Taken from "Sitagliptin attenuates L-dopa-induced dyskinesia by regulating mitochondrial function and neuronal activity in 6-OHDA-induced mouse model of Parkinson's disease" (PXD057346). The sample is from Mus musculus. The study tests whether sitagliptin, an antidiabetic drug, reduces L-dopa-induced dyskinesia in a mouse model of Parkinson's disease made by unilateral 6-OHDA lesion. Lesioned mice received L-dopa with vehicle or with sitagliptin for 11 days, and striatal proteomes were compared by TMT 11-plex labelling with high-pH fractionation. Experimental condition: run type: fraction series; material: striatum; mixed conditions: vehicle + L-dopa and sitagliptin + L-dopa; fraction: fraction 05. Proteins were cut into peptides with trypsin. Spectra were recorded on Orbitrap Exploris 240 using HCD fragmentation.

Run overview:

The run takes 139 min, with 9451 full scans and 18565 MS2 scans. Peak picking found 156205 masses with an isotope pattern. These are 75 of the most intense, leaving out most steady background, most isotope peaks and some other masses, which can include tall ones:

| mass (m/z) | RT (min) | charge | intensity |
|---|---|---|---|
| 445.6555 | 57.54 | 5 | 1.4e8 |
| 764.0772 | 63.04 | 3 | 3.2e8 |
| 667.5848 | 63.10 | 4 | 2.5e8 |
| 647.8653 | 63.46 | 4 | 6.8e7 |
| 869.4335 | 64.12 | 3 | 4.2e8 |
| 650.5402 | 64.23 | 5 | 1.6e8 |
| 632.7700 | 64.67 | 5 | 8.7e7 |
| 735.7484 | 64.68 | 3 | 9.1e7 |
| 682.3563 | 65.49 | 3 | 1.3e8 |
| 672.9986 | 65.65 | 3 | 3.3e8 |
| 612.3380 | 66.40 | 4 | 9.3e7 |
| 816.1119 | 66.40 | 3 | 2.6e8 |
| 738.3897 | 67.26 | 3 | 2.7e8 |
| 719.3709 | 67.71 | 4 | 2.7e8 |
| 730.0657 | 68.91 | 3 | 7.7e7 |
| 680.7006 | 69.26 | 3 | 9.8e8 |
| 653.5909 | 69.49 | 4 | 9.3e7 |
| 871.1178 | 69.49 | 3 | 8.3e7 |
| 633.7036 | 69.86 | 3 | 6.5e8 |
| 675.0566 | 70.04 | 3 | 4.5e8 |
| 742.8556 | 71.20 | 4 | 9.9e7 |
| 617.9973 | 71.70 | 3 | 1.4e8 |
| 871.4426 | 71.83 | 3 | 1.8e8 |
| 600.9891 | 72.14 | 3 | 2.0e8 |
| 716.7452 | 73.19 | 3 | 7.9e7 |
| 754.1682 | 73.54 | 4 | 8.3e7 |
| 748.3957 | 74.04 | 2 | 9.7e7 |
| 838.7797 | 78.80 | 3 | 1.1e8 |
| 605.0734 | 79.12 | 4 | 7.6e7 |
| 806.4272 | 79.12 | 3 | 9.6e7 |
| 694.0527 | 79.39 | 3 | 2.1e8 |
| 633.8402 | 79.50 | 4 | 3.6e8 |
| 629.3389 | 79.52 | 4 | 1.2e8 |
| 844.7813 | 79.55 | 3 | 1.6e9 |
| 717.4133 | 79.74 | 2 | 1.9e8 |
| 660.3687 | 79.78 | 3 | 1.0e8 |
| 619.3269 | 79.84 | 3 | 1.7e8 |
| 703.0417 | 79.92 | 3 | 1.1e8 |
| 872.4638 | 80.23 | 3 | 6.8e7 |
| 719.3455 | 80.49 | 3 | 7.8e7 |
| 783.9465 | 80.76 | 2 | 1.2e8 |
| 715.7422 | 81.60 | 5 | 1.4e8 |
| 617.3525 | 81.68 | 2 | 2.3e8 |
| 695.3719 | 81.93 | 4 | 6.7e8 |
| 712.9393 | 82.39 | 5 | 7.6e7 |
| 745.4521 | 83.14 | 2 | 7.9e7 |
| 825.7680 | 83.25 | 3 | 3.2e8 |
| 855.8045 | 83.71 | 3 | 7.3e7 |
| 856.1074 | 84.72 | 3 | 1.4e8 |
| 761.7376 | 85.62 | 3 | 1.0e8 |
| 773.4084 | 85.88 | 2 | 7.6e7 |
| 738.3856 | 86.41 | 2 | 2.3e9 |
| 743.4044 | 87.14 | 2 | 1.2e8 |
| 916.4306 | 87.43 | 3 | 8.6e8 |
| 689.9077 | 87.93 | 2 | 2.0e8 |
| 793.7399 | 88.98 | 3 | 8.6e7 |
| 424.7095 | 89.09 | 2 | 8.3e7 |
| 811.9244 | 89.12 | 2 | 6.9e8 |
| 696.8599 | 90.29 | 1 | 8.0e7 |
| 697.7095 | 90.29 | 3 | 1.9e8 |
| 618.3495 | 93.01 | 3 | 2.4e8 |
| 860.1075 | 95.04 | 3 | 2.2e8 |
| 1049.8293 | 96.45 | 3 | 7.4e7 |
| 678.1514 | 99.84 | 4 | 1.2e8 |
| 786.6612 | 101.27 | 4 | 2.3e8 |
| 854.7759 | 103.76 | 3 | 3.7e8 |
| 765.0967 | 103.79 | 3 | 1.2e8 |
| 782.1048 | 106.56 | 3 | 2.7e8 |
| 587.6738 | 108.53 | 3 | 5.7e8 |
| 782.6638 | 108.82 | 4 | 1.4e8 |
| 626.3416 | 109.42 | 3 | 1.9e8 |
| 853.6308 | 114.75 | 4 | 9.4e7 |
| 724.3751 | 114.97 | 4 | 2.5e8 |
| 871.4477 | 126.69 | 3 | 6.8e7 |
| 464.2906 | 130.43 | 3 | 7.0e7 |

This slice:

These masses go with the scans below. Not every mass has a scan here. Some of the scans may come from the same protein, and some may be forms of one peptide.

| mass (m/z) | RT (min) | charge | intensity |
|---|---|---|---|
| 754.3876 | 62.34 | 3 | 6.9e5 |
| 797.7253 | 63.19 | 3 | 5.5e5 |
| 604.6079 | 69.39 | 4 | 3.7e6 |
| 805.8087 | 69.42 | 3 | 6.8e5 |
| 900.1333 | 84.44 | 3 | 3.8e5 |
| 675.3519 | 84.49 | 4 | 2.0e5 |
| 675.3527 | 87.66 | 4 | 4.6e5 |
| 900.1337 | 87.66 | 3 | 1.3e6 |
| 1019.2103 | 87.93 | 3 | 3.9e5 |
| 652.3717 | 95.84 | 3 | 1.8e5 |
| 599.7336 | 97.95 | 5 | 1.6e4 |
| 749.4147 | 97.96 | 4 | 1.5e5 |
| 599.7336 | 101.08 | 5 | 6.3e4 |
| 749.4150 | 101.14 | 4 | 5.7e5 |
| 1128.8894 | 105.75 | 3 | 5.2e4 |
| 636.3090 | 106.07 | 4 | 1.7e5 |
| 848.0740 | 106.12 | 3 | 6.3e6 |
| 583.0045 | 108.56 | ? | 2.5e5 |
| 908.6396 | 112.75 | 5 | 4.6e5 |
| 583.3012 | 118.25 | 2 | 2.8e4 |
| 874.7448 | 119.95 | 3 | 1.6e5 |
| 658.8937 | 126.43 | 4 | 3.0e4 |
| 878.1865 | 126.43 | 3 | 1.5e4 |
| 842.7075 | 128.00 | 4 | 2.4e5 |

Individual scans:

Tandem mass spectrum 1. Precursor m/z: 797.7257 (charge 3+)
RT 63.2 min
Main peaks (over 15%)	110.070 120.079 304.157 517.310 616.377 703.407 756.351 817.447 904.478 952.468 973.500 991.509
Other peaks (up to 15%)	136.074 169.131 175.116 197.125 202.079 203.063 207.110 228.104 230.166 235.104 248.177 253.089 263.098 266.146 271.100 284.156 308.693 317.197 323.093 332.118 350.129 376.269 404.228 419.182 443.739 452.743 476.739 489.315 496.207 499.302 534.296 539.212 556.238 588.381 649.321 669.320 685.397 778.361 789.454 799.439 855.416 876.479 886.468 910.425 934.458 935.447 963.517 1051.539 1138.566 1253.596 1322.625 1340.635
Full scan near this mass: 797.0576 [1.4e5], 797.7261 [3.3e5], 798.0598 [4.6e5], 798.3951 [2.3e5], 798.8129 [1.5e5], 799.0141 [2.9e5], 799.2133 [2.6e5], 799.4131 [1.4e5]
Rank 1: [TMT6plex]-SSIVSNSSFDSVPVSLHDER
Certainty: high, 99%
From: Rap guanine nucleotide exchange factor 2 (Rapgef2, Q8CHG7)
Assignments: 952.47 y8; 616.38 b4; 517.31 b3; 120.08 immonium F; 304.16 y2; 703.41 b5; 756.35 y6; 110.07 immonium H; 973.50 b8-H2O; 817.45 b6; 904.48 b7; 991.51 b8; 169.13 VP-CO internal; 1253.60 y11; 230.17 tag ion; 175.12 y1; 404.23 b2; 556.24 y4; 489.32 a3; 253.09 HD internal; 1138.57 y10; 685.40 b5-H2O; 855.42 y7; 476.74 y8 2+; 649.32 PVSLHD internal; 332.12 SFD-H2O internal; 284.16 SVP internal; 935.45 y8-NH3; 1322.63 b11-H2O; 197.13 VP internal; 207.11 SF-CO internal; 1340.64 b11; 202.08 SN internal; 588.38 a4; 799.44 b6-H2O; 419.18 y3; 539.21 y4-NH3; 934.46 y8-H2O; 263.10 FD internal; 235.10 SF internal; 669.32 y5; 534.30 PVSLH internal; 350.13 SFD internal; 886.47 b7-H2O; 963.52 a8; 266.15 SVP-H2O internal; 1051.54 y9; 203.06 DS internal; 876.48 a7; 317.20 b1; 789.45 a6; 499.30 b3-H2O

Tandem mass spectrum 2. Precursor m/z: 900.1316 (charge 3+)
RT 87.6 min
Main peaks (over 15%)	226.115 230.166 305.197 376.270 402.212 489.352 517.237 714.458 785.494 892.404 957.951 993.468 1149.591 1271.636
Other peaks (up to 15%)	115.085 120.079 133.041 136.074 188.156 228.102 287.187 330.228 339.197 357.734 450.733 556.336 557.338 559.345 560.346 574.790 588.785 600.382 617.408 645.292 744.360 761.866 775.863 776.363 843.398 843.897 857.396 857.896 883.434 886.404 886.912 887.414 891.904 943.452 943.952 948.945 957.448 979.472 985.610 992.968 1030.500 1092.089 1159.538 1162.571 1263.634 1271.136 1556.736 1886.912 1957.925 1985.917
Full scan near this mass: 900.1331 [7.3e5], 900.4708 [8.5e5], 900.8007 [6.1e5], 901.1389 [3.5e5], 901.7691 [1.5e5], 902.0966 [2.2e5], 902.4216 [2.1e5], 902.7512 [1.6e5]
Rank 1: [TMT6plex]-GN[Deamidated]DQVRFELTC[Carbamidomethyl]YSLAPQIK[TMT6plex]
Certainty: high, 99%
From: Argininosuccinate synthase (Ass1, P16460)
Assignments: 714.46 y4; 402.21 b2; 376.27 y1; 230.17 tag ion; 489.35 y2; 226.12 PQ internal; 517.24 b3; 785.49 y5; 1271.64 b9-H2O; 892.40 b13-NH3 2+; 957.95 b14 2+ isotope; 617.41 y3; 857.90 b12 2+ isotope; 776.36 b11 2+ isotope; 645.29 b4; 891.90 b13-H2O 2+; 775.86 b11 2+; 883.43 b6-NH3; 857.40 b12 2+; 1159.54 b8-NH3; 136.07 immonium Y; 957.45 b14 2+; 357.73 y4 2+; 588.79 b8 2+; 992.97 b15 2+; 339.20 PQI internal; 287.19 b1; 744.36 b5; 985.61 y7; 948.95 b14-NH3 2+; 1030.50 b7-NH3; 120.08 immonium F; 600.38 y3-NH3; 450.73 b6 2+; 133.04 immonium C(cam)

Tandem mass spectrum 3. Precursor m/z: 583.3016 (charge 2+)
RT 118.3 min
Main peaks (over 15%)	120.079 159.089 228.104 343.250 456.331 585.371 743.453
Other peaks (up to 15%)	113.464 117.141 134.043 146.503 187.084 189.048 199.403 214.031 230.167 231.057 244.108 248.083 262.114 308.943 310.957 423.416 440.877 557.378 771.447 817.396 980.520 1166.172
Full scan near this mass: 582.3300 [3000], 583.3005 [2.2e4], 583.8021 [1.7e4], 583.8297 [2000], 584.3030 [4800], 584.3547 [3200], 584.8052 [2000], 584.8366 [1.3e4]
Rank 1: [TMT6plex]-LLEWFND
Certainty: high, 99%
From: Rap guanine nucleotide exchange factor 2 (Rapgef2, Q8CHG7)
Assignments: 585.37 b3; 120.08 immonium F; 743.45 a4; 159.09 immonium W; 456.33 b2; 343.25 b1; 557.38 a3; 771.45 b4; 230.17 tag ion; 248.08 y2; 262.11 FN internal; 134.04 y1; 231.06 y2-NH3

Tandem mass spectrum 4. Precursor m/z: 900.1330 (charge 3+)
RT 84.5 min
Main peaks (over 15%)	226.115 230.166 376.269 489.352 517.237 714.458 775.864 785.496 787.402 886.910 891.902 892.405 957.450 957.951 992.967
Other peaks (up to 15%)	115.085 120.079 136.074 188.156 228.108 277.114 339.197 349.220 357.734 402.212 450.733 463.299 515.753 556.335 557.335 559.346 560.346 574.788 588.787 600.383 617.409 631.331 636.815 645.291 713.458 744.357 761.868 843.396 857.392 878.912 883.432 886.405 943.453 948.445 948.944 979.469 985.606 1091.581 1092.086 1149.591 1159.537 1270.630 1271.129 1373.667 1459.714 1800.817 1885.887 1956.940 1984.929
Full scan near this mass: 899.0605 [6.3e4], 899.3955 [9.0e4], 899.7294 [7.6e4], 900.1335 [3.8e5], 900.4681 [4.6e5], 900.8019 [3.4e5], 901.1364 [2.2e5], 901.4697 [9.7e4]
Same precursor as scan 2, but 3 min earlier. Shared peaks include that scan's b15 2+, y1, y2, y3, y4, y4 2+, y5 and y7.
Rank 1: [TMT6plex]-GN[Deamidated]DQVRFELTC[Carbamidomethyl]YSLAPQIK[TMT6plex]
Certainty: high, 98%
From: Argininosuccinate synthase (Ass1, P16460)
Assignments: 714.46 y4; 376.27 y1; 517.24 b3; 489.35 y2; 230.17 tag ion; 785.50 y5; 226.12 PQ internal; 892.41 b13-H2O 2+ isotope; 992.97 b15 2+; 957.95 b14 2+ isotope; 775.86 b11 2+; 891.90 b13-H2O 2+; 957.45 b14 2+; 617.41 y3; 645.29 b4; 857.39 b12 2+; 402.21 b2; 136.07 immonium Y; 883.43 b6-NH3; 357.73 y4 2+; 1159.54 b8-NH3; 588.79 b8 2+; 600.38 y3-NH3; 985.61 y7; 948.94 b14-NH3 2+; 120.08 immonium F; 744.36 b5; 339.20 PQI internal; 1956.94 a15; 1092.09 y16 2+ isotope; 277.11 FE internal; 1984.93 b15; 1373.67 b10-NH3; 636.82 b9-NH3 2+; 450.73 b6 2+; 349.22 y4-NH3 2+; 515.75 b7-NH3 2+; 948.45 b14-H2O 2+; 1091.58 y16 2+; 1800.82 b13

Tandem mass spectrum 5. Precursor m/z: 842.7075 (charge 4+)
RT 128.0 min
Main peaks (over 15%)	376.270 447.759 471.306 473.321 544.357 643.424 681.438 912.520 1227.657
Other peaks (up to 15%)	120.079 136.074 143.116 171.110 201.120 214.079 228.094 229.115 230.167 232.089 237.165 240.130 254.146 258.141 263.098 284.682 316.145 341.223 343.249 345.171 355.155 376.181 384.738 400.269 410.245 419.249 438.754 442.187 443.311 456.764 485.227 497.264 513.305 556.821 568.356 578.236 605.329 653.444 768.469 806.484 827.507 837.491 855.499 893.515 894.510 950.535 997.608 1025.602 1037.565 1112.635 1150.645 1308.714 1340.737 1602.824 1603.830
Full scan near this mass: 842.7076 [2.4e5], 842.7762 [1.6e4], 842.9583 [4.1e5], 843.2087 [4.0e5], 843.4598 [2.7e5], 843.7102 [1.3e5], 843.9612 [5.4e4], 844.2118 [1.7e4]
Rank 1: [TMT6plex]-LGAPISSGLSDLFDLTSGVGTLSGSYVAPK[TMT6plex]
Certainty: high, 99%
From: AP-1 complex subunit beta-1 (Ap1b1, O35643)
Assignments: 473.32 y2; 544.36 y3; 912.52 b8; 681.44 b5; 471.31 b3; 376.27 y1; 1227.66 b11; 643.42 y4; 768.47 b6; 136.07 immonium Y; 855.50 b7; 1025.60 b9; 230.17 tag ion; 653.44 a5; 1037.57 y8; 950.54 y7; 237.17 y2 2+; 806.48 y5; 120.08 immonium F; 1340.74 b12; 201.12 IS internal; 894.51 b8-H2O; 443.31 a3; 568.36 b4; 376.18 DLF internal; 214.08 SSG-H2O internal; 1112.64 b10; 1603.83 b14 isotope; 893.52 y6; 345.17 ISSG internal; 997.61 a9; 229.12 DL internal; 400.27 b2; 258.14 SGL internal; 171.11 GL internal; 343.25 b1; 1602.82 b14; 1308.71 y11; 232.09 SSG internal; 316.15 LSD internal; 837.49 b7-H2O; 1150.65 y9; 143.12 GL-CO internal; 263.10 FD internal; 827.51 a7; 240.13 SGL-H2O internal

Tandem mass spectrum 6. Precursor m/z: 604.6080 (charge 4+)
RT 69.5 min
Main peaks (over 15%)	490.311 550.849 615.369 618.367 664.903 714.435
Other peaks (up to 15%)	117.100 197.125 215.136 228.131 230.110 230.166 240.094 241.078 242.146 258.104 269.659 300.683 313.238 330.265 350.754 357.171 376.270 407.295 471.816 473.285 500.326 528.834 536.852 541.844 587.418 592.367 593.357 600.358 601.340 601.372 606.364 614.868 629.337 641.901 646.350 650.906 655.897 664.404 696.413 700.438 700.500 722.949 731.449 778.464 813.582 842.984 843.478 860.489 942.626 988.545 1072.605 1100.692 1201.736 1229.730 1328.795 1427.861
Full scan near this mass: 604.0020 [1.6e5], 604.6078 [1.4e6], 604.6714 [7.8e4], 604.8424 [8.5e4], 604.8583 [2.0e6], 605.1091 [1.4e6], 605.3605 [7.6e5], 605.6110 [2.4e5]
Rank 1: [TMT6plex]-K[TMT6plex]IIEGTEVVQEIQNK[TMT6plex]
Certainty: high, 99%
From: Phosphoinositide 3-kinase regulatory subunit 4 (Pik3r4, Q8VD65)
Assignments: 615.37 b7 2+; 664.90 b8 2+; 618.37 y3; 490.31 y2; 714.44 b9 2+; 550.85 b6 2+; 230.17 tag ion; 376.27 y1; 601.34 y3-NH3; 731.45 y4; 1229.73 b7; 606.36 b7-H2O 2+; 541.84 b6-H2O 2+; 471.82 b4 2+; 778.46 b10 2+; 500.33 b5 2+; 258.10 QE internal; 860.49 y5; 407.30 b3 2+; 228.13 VQ internal; 473.29 y2-NH3; 1328.80 b8; 655.90 b8-H2O 2+; 600.36 y3-H2O; 587.42 b1; 1427.86 b9; 240.09 QE-H2O internal; 230.11 QE-CO internal; 942.63 b4; 842.98 b11 2+; 813.58 b3; 1100.69 b6; 988.55 y6; 350.75 b2 2+; 700.50 b2; 357.17 VQE internal; 242.15 IQ internal; 1201.74 a7

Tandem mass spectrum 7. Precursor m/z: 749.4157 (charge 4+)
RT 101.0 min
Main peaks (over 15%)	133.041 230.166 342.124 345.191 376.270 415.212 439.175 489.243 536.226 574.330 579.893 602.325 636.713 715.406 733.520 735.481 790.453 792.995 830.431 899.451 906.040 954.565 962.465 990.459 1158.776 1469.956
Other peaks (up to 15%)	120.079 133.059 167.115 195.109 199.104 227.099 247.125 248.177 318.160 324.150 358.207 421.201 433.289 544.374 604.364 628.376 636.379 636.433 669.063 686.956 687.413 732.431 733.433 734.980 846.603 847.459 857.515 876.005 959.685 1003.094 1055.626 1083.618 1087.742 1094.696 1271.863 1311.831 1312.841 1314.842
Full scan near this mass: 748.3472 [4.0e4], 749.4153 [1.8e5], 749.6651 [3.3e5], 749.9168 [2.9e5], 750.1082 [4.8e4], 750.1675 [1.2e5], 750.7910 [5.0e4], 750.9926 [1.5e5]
Rank 1: [TMT6plex]-N[Deamidated]GSLLDC[Carbamidomethyl]PPPEDPTIAQLLK[TMT6plex]K[TMT6plex]
Certainty: high, 99%
From: Phosphoinositide 3-kinase regulatory subunit 4 (Pik3r4, Q8VD65)
Assignments: 735.48 y9 2+; 602.33 b4; 830.43 b6; 906.04 y12 2+; 636.71 y13 3+; 990.46 b7; 439.18 PPED internal; 954.57 y13 2+; 715.41 b5; 345.19 b1; 230.17 tag ion; 1158.78 y6; 133.04 immonium C(cam); 962.47 a7; 342.12 PED internal; 1469.96 y9; 489.24 b3; 579.89 y6 2+; 574.33 a4; 793.00 y10 2+; 376.27 y1; 733.52 y2; 536.23 PPPED internal; 846.60 y3; 959.69 y4; 1087.74 y5; 857.52 y11 2+; 199.10 PT internal; 636.43 y7 2+; 669.06 y14 3+; 227.10 PE internal; 544.37 y5 2+; 1003.09 y14 2+; 604.36 y12 3+; 686.96 y8 2+; 167.12 PP-CO internal; 1271.86 y7; 195.11 PP internal; 324.15 PPE internal; 687.41 a5; 421.20 PPPE internal

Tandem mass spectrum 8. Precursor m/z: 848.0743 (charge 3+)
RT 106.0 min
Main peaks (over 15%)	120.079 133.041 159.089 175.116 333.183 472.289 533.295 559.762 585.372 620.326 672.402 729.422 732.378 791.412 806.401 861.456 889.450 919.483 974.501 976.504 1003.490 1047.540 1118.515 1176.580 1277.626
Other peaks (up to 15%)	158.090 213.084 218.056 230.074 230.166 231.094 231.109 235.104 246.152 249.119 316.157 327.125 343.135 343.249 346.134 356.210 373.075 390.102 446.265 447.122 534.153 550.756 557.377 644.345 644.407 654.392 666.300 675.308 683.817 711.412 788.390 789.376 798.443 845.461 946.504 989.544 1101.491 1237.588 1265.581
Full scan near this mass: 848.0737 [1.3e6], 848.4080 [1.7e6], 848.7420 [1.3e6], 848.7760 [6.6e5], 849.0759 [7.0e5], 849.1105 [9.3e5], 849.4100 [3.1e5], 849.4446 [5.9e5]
Rank 1: [TMT6plex]-LELSGC[Carbamidomethyl]NDFTEAGLWSSLSAR
Certainty: high, 99%
From: F-box/LRR-repeat protein 16 (Fbxl16, A2RT62)
Assignments: 1118.52 b8; 806.40 y7; 120.08 immonium F; 976.50 y9; 672.40 b4; 620.33 y6; 585.37 b3; 472.29 b2; 1047.54 y10; 729.42 b5; 889.45 b6; 159.09 immonium W; 1277.63 y12; 175.12 y1; 1176.58 y11; 533.30 y5; 919.48 y8; 1003.49 b7; 861.46 a6; 333.18 y3; 133.04 immonium C(cam); 1265.58 b9; 230.17 tag ion; 343.25 b1; 711.41 b5-H2O; 446.27 y4; 230.07 ND internal; 231.09 TE internal; 654.39 b4-H2O; 158.09 y1-NH3; 246.15 y2; 557.38 a3; 231.11 FT-H2O internal; 316.16 y3-NH3; 390.10 C[Carbamidomethyl]ND internal; 1101.49 b8-NH3; 788.39 y7-H2O; 218.06 GC[Carbamidomethyl] internal; 213.08 TE-H2O internal; 447.12 GC[Carbamidomethyl]ND internal; 1237.59 a9; 644.41 a4; 789.38 y7-NH3; 249.12 FT internal

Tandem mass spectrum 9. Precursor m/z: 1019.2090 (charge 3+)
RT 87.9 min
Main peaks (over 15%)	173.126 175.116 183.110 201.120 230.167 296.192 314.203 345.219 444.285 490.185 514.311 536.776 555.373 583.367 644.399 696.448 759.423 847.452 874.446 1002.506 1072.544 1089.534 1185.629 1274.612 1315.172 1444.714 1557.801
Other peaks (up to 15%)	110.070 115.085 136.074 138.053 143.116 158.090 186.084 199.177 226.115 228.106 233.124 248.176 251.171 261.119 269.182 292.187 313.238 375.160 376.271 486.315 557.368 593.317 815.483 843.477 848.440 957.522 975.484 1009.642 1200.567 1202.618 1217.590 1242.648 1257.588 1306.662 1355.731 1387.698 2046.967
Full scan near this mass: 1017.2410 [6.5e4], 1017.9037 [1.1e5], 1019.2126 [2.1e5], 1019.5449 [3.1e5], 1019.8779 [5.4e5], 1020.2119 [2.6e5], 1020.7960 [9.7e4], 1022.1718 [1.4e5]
Rank 1: ISILPQK[TMT6plex]PYNDIGIGQSQDDSIVGLR
Certainty: high, 99%
From: Rap guanine nucleotide exchange factor 2 (Rapgef2, Q8CHG7)
Assignments: 296.19 b3-H2O; 644.40 y6; 230.17 tag ion; 583.37 PQK[TMT6plex] internal; 1274.61 y12; 201.12 b2; 759.42 y7; 1089.53 y10; 1444.71 y14; 175.12 y1; 314.20 b3; 345.22 y3; 490.19 PYND internal; 1315.17 y22 2+; 1557.80 y15; 874.45 y8; 444.29 y4; 173.13 a2; 183.11 b2-H2O; 696.45 LPQK[TMT6plex] internal; 1002.51 y9; 1202.62 y20 2+; 2046.97 y19; 1387.70 y13; 226.12 PQ internal; 957.52 PQK[TMT6plex]PYN internal; 1009.64 b7; 843.48 PQK[TMT6plex]PY internal; 1200.57 y11-NH3; 1217.59 y11; 186.08 GQ internal; 136.07 immonium Y; 557.37 y5; 1306.66 y22-NH3 2+; 233.12 PY-CO internal; 158.09 y1-NH3; 486.32 QK[TMT6plex] internal; 261.12 PY internal; 375.16 PYN internal; 1257.59 y12-NH3

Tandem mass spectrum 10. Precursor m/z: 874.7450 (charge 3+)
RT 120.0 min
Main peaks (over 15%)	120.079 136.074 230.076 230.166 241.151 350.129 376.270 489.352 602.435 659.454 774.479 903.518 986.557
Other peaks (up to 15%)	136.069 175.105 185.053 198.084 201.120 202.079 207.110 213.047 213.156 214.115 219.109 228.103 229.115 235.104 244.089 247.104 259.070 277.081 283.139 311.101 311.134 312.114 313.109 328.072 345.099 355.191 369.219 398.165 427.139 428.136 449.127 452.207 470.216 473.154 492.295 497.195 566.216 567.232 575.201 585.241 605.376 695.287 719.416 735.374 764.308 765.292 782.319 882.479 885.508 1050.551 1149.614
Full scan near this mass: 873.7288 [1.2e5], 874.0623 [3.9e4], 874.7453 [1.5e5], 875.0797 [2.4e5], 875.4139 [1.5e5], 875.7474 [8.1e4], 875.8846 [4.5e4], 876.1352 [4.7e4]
Rank 1: not identified

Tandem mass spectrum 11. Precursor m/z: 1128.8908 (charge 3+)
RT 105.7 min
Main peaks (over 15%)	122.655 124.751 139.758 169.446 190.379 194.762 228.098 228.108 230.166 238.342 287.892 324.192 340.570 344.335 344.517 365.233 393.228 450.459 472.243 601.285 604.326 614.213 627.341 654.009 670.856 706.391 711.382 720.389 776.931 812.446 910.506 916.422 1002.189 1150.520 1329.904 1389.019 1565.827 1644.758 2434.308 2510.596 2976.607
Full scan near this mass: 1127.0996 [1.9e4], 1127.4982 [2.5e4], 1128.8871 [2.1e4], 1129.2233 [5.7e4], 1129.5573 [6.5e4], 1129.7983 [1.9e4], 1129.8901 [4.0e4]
Rank 1: [TMT6plex]-YPNK[TMT6plex]YESVIATLC[Carbamidomethyl]ENLDSLDEPEAR
Certainty: fairly high, 90%
From: AP-1 complex subunit beta-1 (Ap1b1, O35643)
Assignments: 670.86 b7 2+; 601.29 y5; 720.39 b8 2+; 230.17 tag ion; 916.42 y8; 776.93 b9 2+; 812.45 b10 2+; 472.24 y4; 627.34 b6 2+; 910.51 b12-H2O 2+; 393.23 b1; 365.23 a1; 711.38 b8-H2O 2+; 604.33 b3

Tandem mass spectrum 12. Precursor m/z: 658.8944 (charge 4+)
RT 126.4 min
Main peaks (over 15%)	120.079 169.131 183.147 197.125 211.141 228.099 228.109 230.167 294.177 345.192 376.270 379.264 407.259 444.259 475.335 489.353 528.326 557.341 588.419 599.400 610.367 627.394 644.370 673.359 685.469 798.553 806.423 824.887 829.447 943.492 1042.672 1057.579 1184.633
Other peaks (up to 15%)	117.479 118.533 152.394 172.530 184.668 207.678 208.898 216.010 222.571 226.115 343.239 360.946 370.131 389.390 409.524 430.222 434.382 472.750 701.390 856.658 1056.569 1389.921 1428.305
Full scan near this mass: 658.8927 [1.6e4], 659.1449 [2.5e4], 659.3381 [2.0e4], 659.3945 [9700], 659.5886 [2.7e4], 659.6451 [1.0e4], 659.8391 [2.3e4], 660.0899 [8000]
Rank 1: [TMT6plex]-N[Deamidated]VLSGQNLQPPVIPLFPVIK[TMT6plex]
Certainty: high, 98%
From: Rap guanine nucleotide exchange factor 2 (Rapgef2, Q8CHG7)
Assignments: 685.47 y4; 489.35 y2; 376.27 y1; 943.49 b7; 120.08 immonium F; 407.26 PPVI internal; 1184.63 b9; 197.13 PV internal; 294.18 PPV internal; 345.19 b1; 829.45 b6; 557.34 b3; 1042.67 y7; 588.42 y3; 169.13 PV-CO internal; 211.14 IP internal; 230.17 tag ion; 644.37 b4; 183.15 IP-CO internal; 444.26 b2; 1057.58 b8 isotope; 1056.57 b8; 701.39 b5; 343.24 y4 2+; 226.12 QP internal

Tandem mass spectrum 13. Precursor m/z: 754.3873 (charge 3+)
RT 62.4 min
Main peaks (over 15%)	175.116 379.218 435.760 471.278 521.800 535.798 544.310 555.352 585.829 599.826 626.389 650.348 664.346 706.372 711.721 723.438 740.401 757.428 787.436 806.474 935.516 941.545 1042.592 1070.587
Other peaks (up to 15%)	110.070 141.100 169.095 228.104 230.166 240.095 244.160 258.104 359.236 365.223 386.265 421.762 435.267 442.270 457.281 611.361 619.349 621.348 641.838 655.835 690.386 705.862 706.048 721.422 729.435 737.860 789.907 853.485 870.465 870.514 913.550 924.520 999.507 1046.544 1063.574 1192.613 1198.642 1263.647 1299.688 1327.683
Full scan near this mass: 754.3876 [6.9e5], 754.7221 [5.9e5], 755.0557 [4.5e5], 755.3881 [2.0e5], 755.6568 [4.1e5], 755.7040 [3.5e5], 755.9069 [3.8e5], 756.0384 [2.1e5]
Rank 1: [TMT6plex]-REIEIAEQEM[Oxidation]PALM[Oxidation]ALR
Certainty: high, 99%
From: Putative adenosylhomocysteinase 3 (Ahcyl2, Q68FL4)
Assignments: 723.44 y7-CH4SO; 535.80 b7 2+; 379.22 b4 2+; 599.83 b8 2+; 664.35 b9 2+; 1070.59 b7; 757.43 b4; 471.28 b6 2+; 175.12 y1; 740.40 b4-NH3; 787.44 y7; 1042.59 a7; 626.39 y6-CH4SO; 435.76 b5 2+; 555.35 y5-CH4SO; 941.55 b6; 442.27 y4-CH4SO; 1299.69 a9; 924.52 b6-NH3; 913.55 a6; 169.10 PA internal; 853.49 b5-NH3; 737.86 b10 2+; 1327.68 b9; 230.17 tag ion; 870.51 b5; 1198.64 b8; 655.84 b9-NH3 2+; 359.24 y3; 240.10 EQ-H2O internal; 258.10 EQ internal; 690.39 y6; 999.51 y9-CH4SO; 619.35 y5; 729.44 a4; 386.27 b1; 611.36 b3-NH3; 141.10 PA-CO internal

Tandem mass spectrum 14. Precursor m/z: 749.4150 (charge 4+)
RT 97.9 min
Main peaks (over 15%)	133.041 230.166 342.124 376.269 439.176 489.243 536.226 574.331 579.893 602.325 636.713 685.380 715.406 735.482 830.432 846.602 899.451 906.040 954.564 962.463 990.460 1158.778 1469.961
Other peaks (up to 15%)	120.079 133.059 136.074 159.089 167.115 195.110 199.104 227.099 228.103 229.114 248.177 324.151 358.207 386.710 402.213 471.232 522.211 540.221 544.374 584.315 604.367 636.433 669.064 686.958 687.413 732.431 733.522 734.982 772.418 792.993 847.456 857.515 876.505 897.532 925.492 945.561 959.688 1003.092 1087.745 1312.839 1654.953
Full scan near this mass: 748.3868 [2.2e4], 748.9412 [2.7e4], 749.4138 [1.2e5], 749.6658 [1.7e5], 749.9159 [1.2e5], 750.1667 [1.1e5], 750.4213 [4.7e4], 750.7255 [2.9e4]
Same precursor as scan 7, but 3 min earlier. Shared peaks include scan 7's y10 2+, y11 2+, y12 2+, y12 3+, y13 2+, y13 3+, y14 2+ and y14 3+.
Rank 1: [TMT6plex]-N[Deamidated]GSLLDC[Carbamidomethyl]PPPEDPTIAQLLK[TMT6plex]K[TMT6plex]
Certainty: fairly high, 95%
From: Phosphoinositide 3-kinase regulatory subunit 4 (Pik3r4, Q8VD65)
Assignments: 830.43 b6; 602.33 b4; 735.48 y9 2+; 636.71 y13 3+; 439.18 PPED internal; 954.56 y13 2+; 990.46 b7; 906.04 y12 2+; 715.41 b5; 133.04 immonium C(cam); 1158.78 y6; 489.24 b3; 579.89 y6 2+; 230.17 tag ion; 962.46 a7; 342.12 PED internal; 376.27 y1; 574.33 a4; 536.23 PPPED internal; 1469.96 y9; 846.60 y3; 733.52 y2; 792.99 y10 2+; 1087.75 y5; 669.06 y14 3+; 544.37 y5 2+; 959.69 y4; 195.11 PP internal; 636.43 y7 2+; 687.41 a5; 857.52 y11 2+; 1003.09 y14 2+; 584.32 b4-H2O; 471.23 b3-H2O; 227.10 PE internal; 167.12 PP-CO internal; 324.15 PPE internal; 199.10 PT internal; 229.11 LD internal; 402.21 b2; 897.53 y12-NH3 2+; 945.56 y13-H2O 2+; 604.37 y12 3+; 686.96 y8 2+; 540.22 PEDPT internal

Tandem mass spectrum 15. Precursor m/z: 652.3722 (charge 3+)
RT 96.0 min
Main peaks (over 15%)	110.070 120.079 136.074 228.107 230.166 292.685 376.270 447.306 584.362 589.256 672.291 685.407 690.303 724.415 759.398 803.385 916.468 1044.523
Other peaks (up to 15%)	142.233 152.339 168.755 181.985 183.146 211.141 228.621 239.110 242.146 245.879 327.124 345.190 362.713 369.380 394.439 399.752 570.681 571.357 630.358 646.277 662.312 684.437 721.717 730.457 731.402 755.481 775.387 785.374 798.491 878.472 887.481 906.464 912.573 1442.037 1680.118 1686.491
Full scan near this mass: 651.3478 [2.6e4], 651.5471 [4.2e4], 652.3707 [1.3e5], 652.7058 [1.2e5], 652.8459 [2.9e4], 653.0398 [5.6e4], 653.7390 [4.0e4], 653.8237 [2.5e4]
Rank 1: [TMT6plex]-DEDTLIQLLTHAK[TMT6plex]
Certainty: high, 99%
From: Peptidyl-tRNA hydrolase 2, mitochondrial (Ptrh2, Q8R2Y8)
Assignments: 803.39 b5; 690.30 b4; 447.31 y2; 376.27 y1; 685.41 y4; 916.47 b6; 1044.52 b7; 230.17 tag ion; 110.07 immonium H; 584.36 y3; 589.26 b3; 292.69 y3 2+; 672.29 b4-H2O; 242.15 IQ internal; 775.39 a5; 798.49 y5; 785.37 b5-H2O; 239.11 TH internal; 345.19 b1; 662.31 a4; 399.75 y5 2+

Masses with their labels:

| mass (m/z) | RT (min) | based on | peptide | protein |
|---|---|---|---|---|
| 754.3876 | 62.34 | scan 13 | [TMT6plex]-REIEIAEQEM[Oxidation]PALM[Oxidation]ALR | Ahcyl2 |
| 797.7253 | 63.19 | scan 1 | [TMT6plex]-SSIVSNSSFDSVPVSLHDER | Rapgef2 |
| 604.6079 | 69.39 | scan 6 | [TMT6plex]-K[TMT6plex]IIEGTEVVQEIQNK[TMT6plex] | Pik3r4 |
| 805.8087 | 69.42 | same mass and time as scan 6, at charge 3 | [TMT6plex]-K[TMT6plex]IIEGTEVVQEIQNK[TMT6plex] | Pik3r4 |
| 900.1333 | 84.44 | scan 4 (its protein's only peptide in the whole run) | [TMT6plex]-GN[Deamidated]DQVRFELTC[Carbamidomethyl]YSLAPQIK[TMT6plex] | Ass1 (rests on one peptide) |
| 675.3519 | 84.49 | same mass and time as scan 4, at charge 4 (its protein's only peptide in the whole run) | [TMT6plex]-GN[Deamidated]DQVRFELTC[Carbamidomethyl]YSLAPQIK[TMT6plex] | Ass1 (rests on one peptide) |
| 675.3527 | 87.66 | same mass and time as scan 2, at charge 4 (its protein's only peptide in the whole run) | [TMT6plex]-GN[Deamidated]DQVRFELTC[Carbamidomethyl]YSLAPQIK[TMT6plex] | Ass1 (rests on one peptide) |
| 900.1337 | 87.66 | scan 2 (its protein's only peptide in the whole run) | [TMT6plex]-GN[Deamidated]DQVRFELTC[Carbamidomethyl]YSLAPQIK[TMT6plex] | Ass1 (rests on one peptide) |
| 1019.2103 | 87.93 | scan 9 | ISILPQK[TMT6plex]PYNDIGIGQSQDDSIVGLR | Rapgef2 |
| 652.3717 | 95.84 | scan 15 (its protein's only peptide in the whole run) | [TMT6plex]-DEDTLIQLLTHAK[TMT6plex] | Ptrh2 (rests on one peptide) |
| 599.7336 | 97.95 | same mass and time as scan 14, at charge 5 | [TMT6plex]-N[Deamidated]GSLLDC[Carbamidomethyl]PPPEDPTIAQLLK[TMT6plex]K[TMT6plex] | Pik3r4 |
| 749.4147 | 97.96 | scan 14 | [TMT6plex]-N[Deamidated]GSLLDC[Carbamidomethyl]PPPEDPTIAQLLK[TMT6plex]K[TMT6plex] | Pik3r4 |
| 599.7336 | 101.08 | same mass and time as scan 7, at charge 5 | [TMT6plex]-N[Deamidated]GSLLDC[Carbamidomethyl]PPPEDPTIAQLLK[TMT6plex]K[TMT6plex] | Pik3r4 |
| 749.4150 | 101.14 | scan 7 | [TMT6plex]-N[Deamidated]GSLLDC[Carbamidomethyl]PPPEDPTIAQLLK[TMT6plex]K[TMT6plex] | Pik3r4 |
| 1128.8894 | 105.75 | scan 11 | [TMT6plex]-YPNK[TMT6plex]YESVIATLC[Carbamidomethyl]ENLDSLDEPEAR | Ap1b1 |
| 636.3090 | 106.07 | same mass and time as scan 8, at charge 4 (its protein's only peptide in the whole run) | [TMT6plex]-LELSGC[Carbamidomethyl]NDFTEAGLWSSLSAR | Fbxl16 (rests on one peptide) |
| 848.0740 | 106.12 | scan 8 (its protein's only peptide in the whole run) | [TMT6plex]-LELSGC[Carbamidomethyl]NDFTEAGLWSSLSAR | Fbxl16 (rests on one peptide) |
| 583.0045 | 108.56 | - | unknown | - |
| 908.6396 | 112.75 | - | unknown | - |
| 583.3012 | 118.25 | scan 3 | [TMT6plex]-LLEWFND | Rapgef2 |
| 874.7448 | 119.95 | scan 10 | unknown | - |
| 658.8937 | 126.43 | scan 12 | [TMT6plex]-N[Deamidated]VLSGQNLQPPVIPLFPVIK[TMT6plex] | Rapgef2 |
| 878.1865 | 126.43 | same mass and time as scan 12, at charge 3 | [TMT6plex]-N[Deamidated]VLSGQNLQPPVIPLFPVIK[TMT6plex] | Rapgef2 |
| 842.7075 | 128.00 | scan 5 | [TMT6plex]-LGAPISSGLSDLFDLTSGVGTLSGSYVAPK[TMT6plex] | Ap1b1 |

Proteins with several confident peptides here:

- Scans 1, 3, 9 and 12: 4 peptides of Rap guanine nucleotide exchange factor 2 (Rapgef2, Q8CHG7). These scans cover residues 316-322, 542-567, 855-874 and 1151-1170 of its 1496 residues.
- Scans 5 and 11: 2 peptides of AP-1 complex subunit beta-1 (Ap1b1, O35643). These scans cover residues 421-445 and 688-717 of its 943 residues.
- Scans 6, 7 and 14: 2 peptides of Phosphoinositide 3-kinase regulatory subunit 4 (Pik3r4, Q8VD65). These scans cover residues 753-773 and 1293-1307 of its 1358 residues.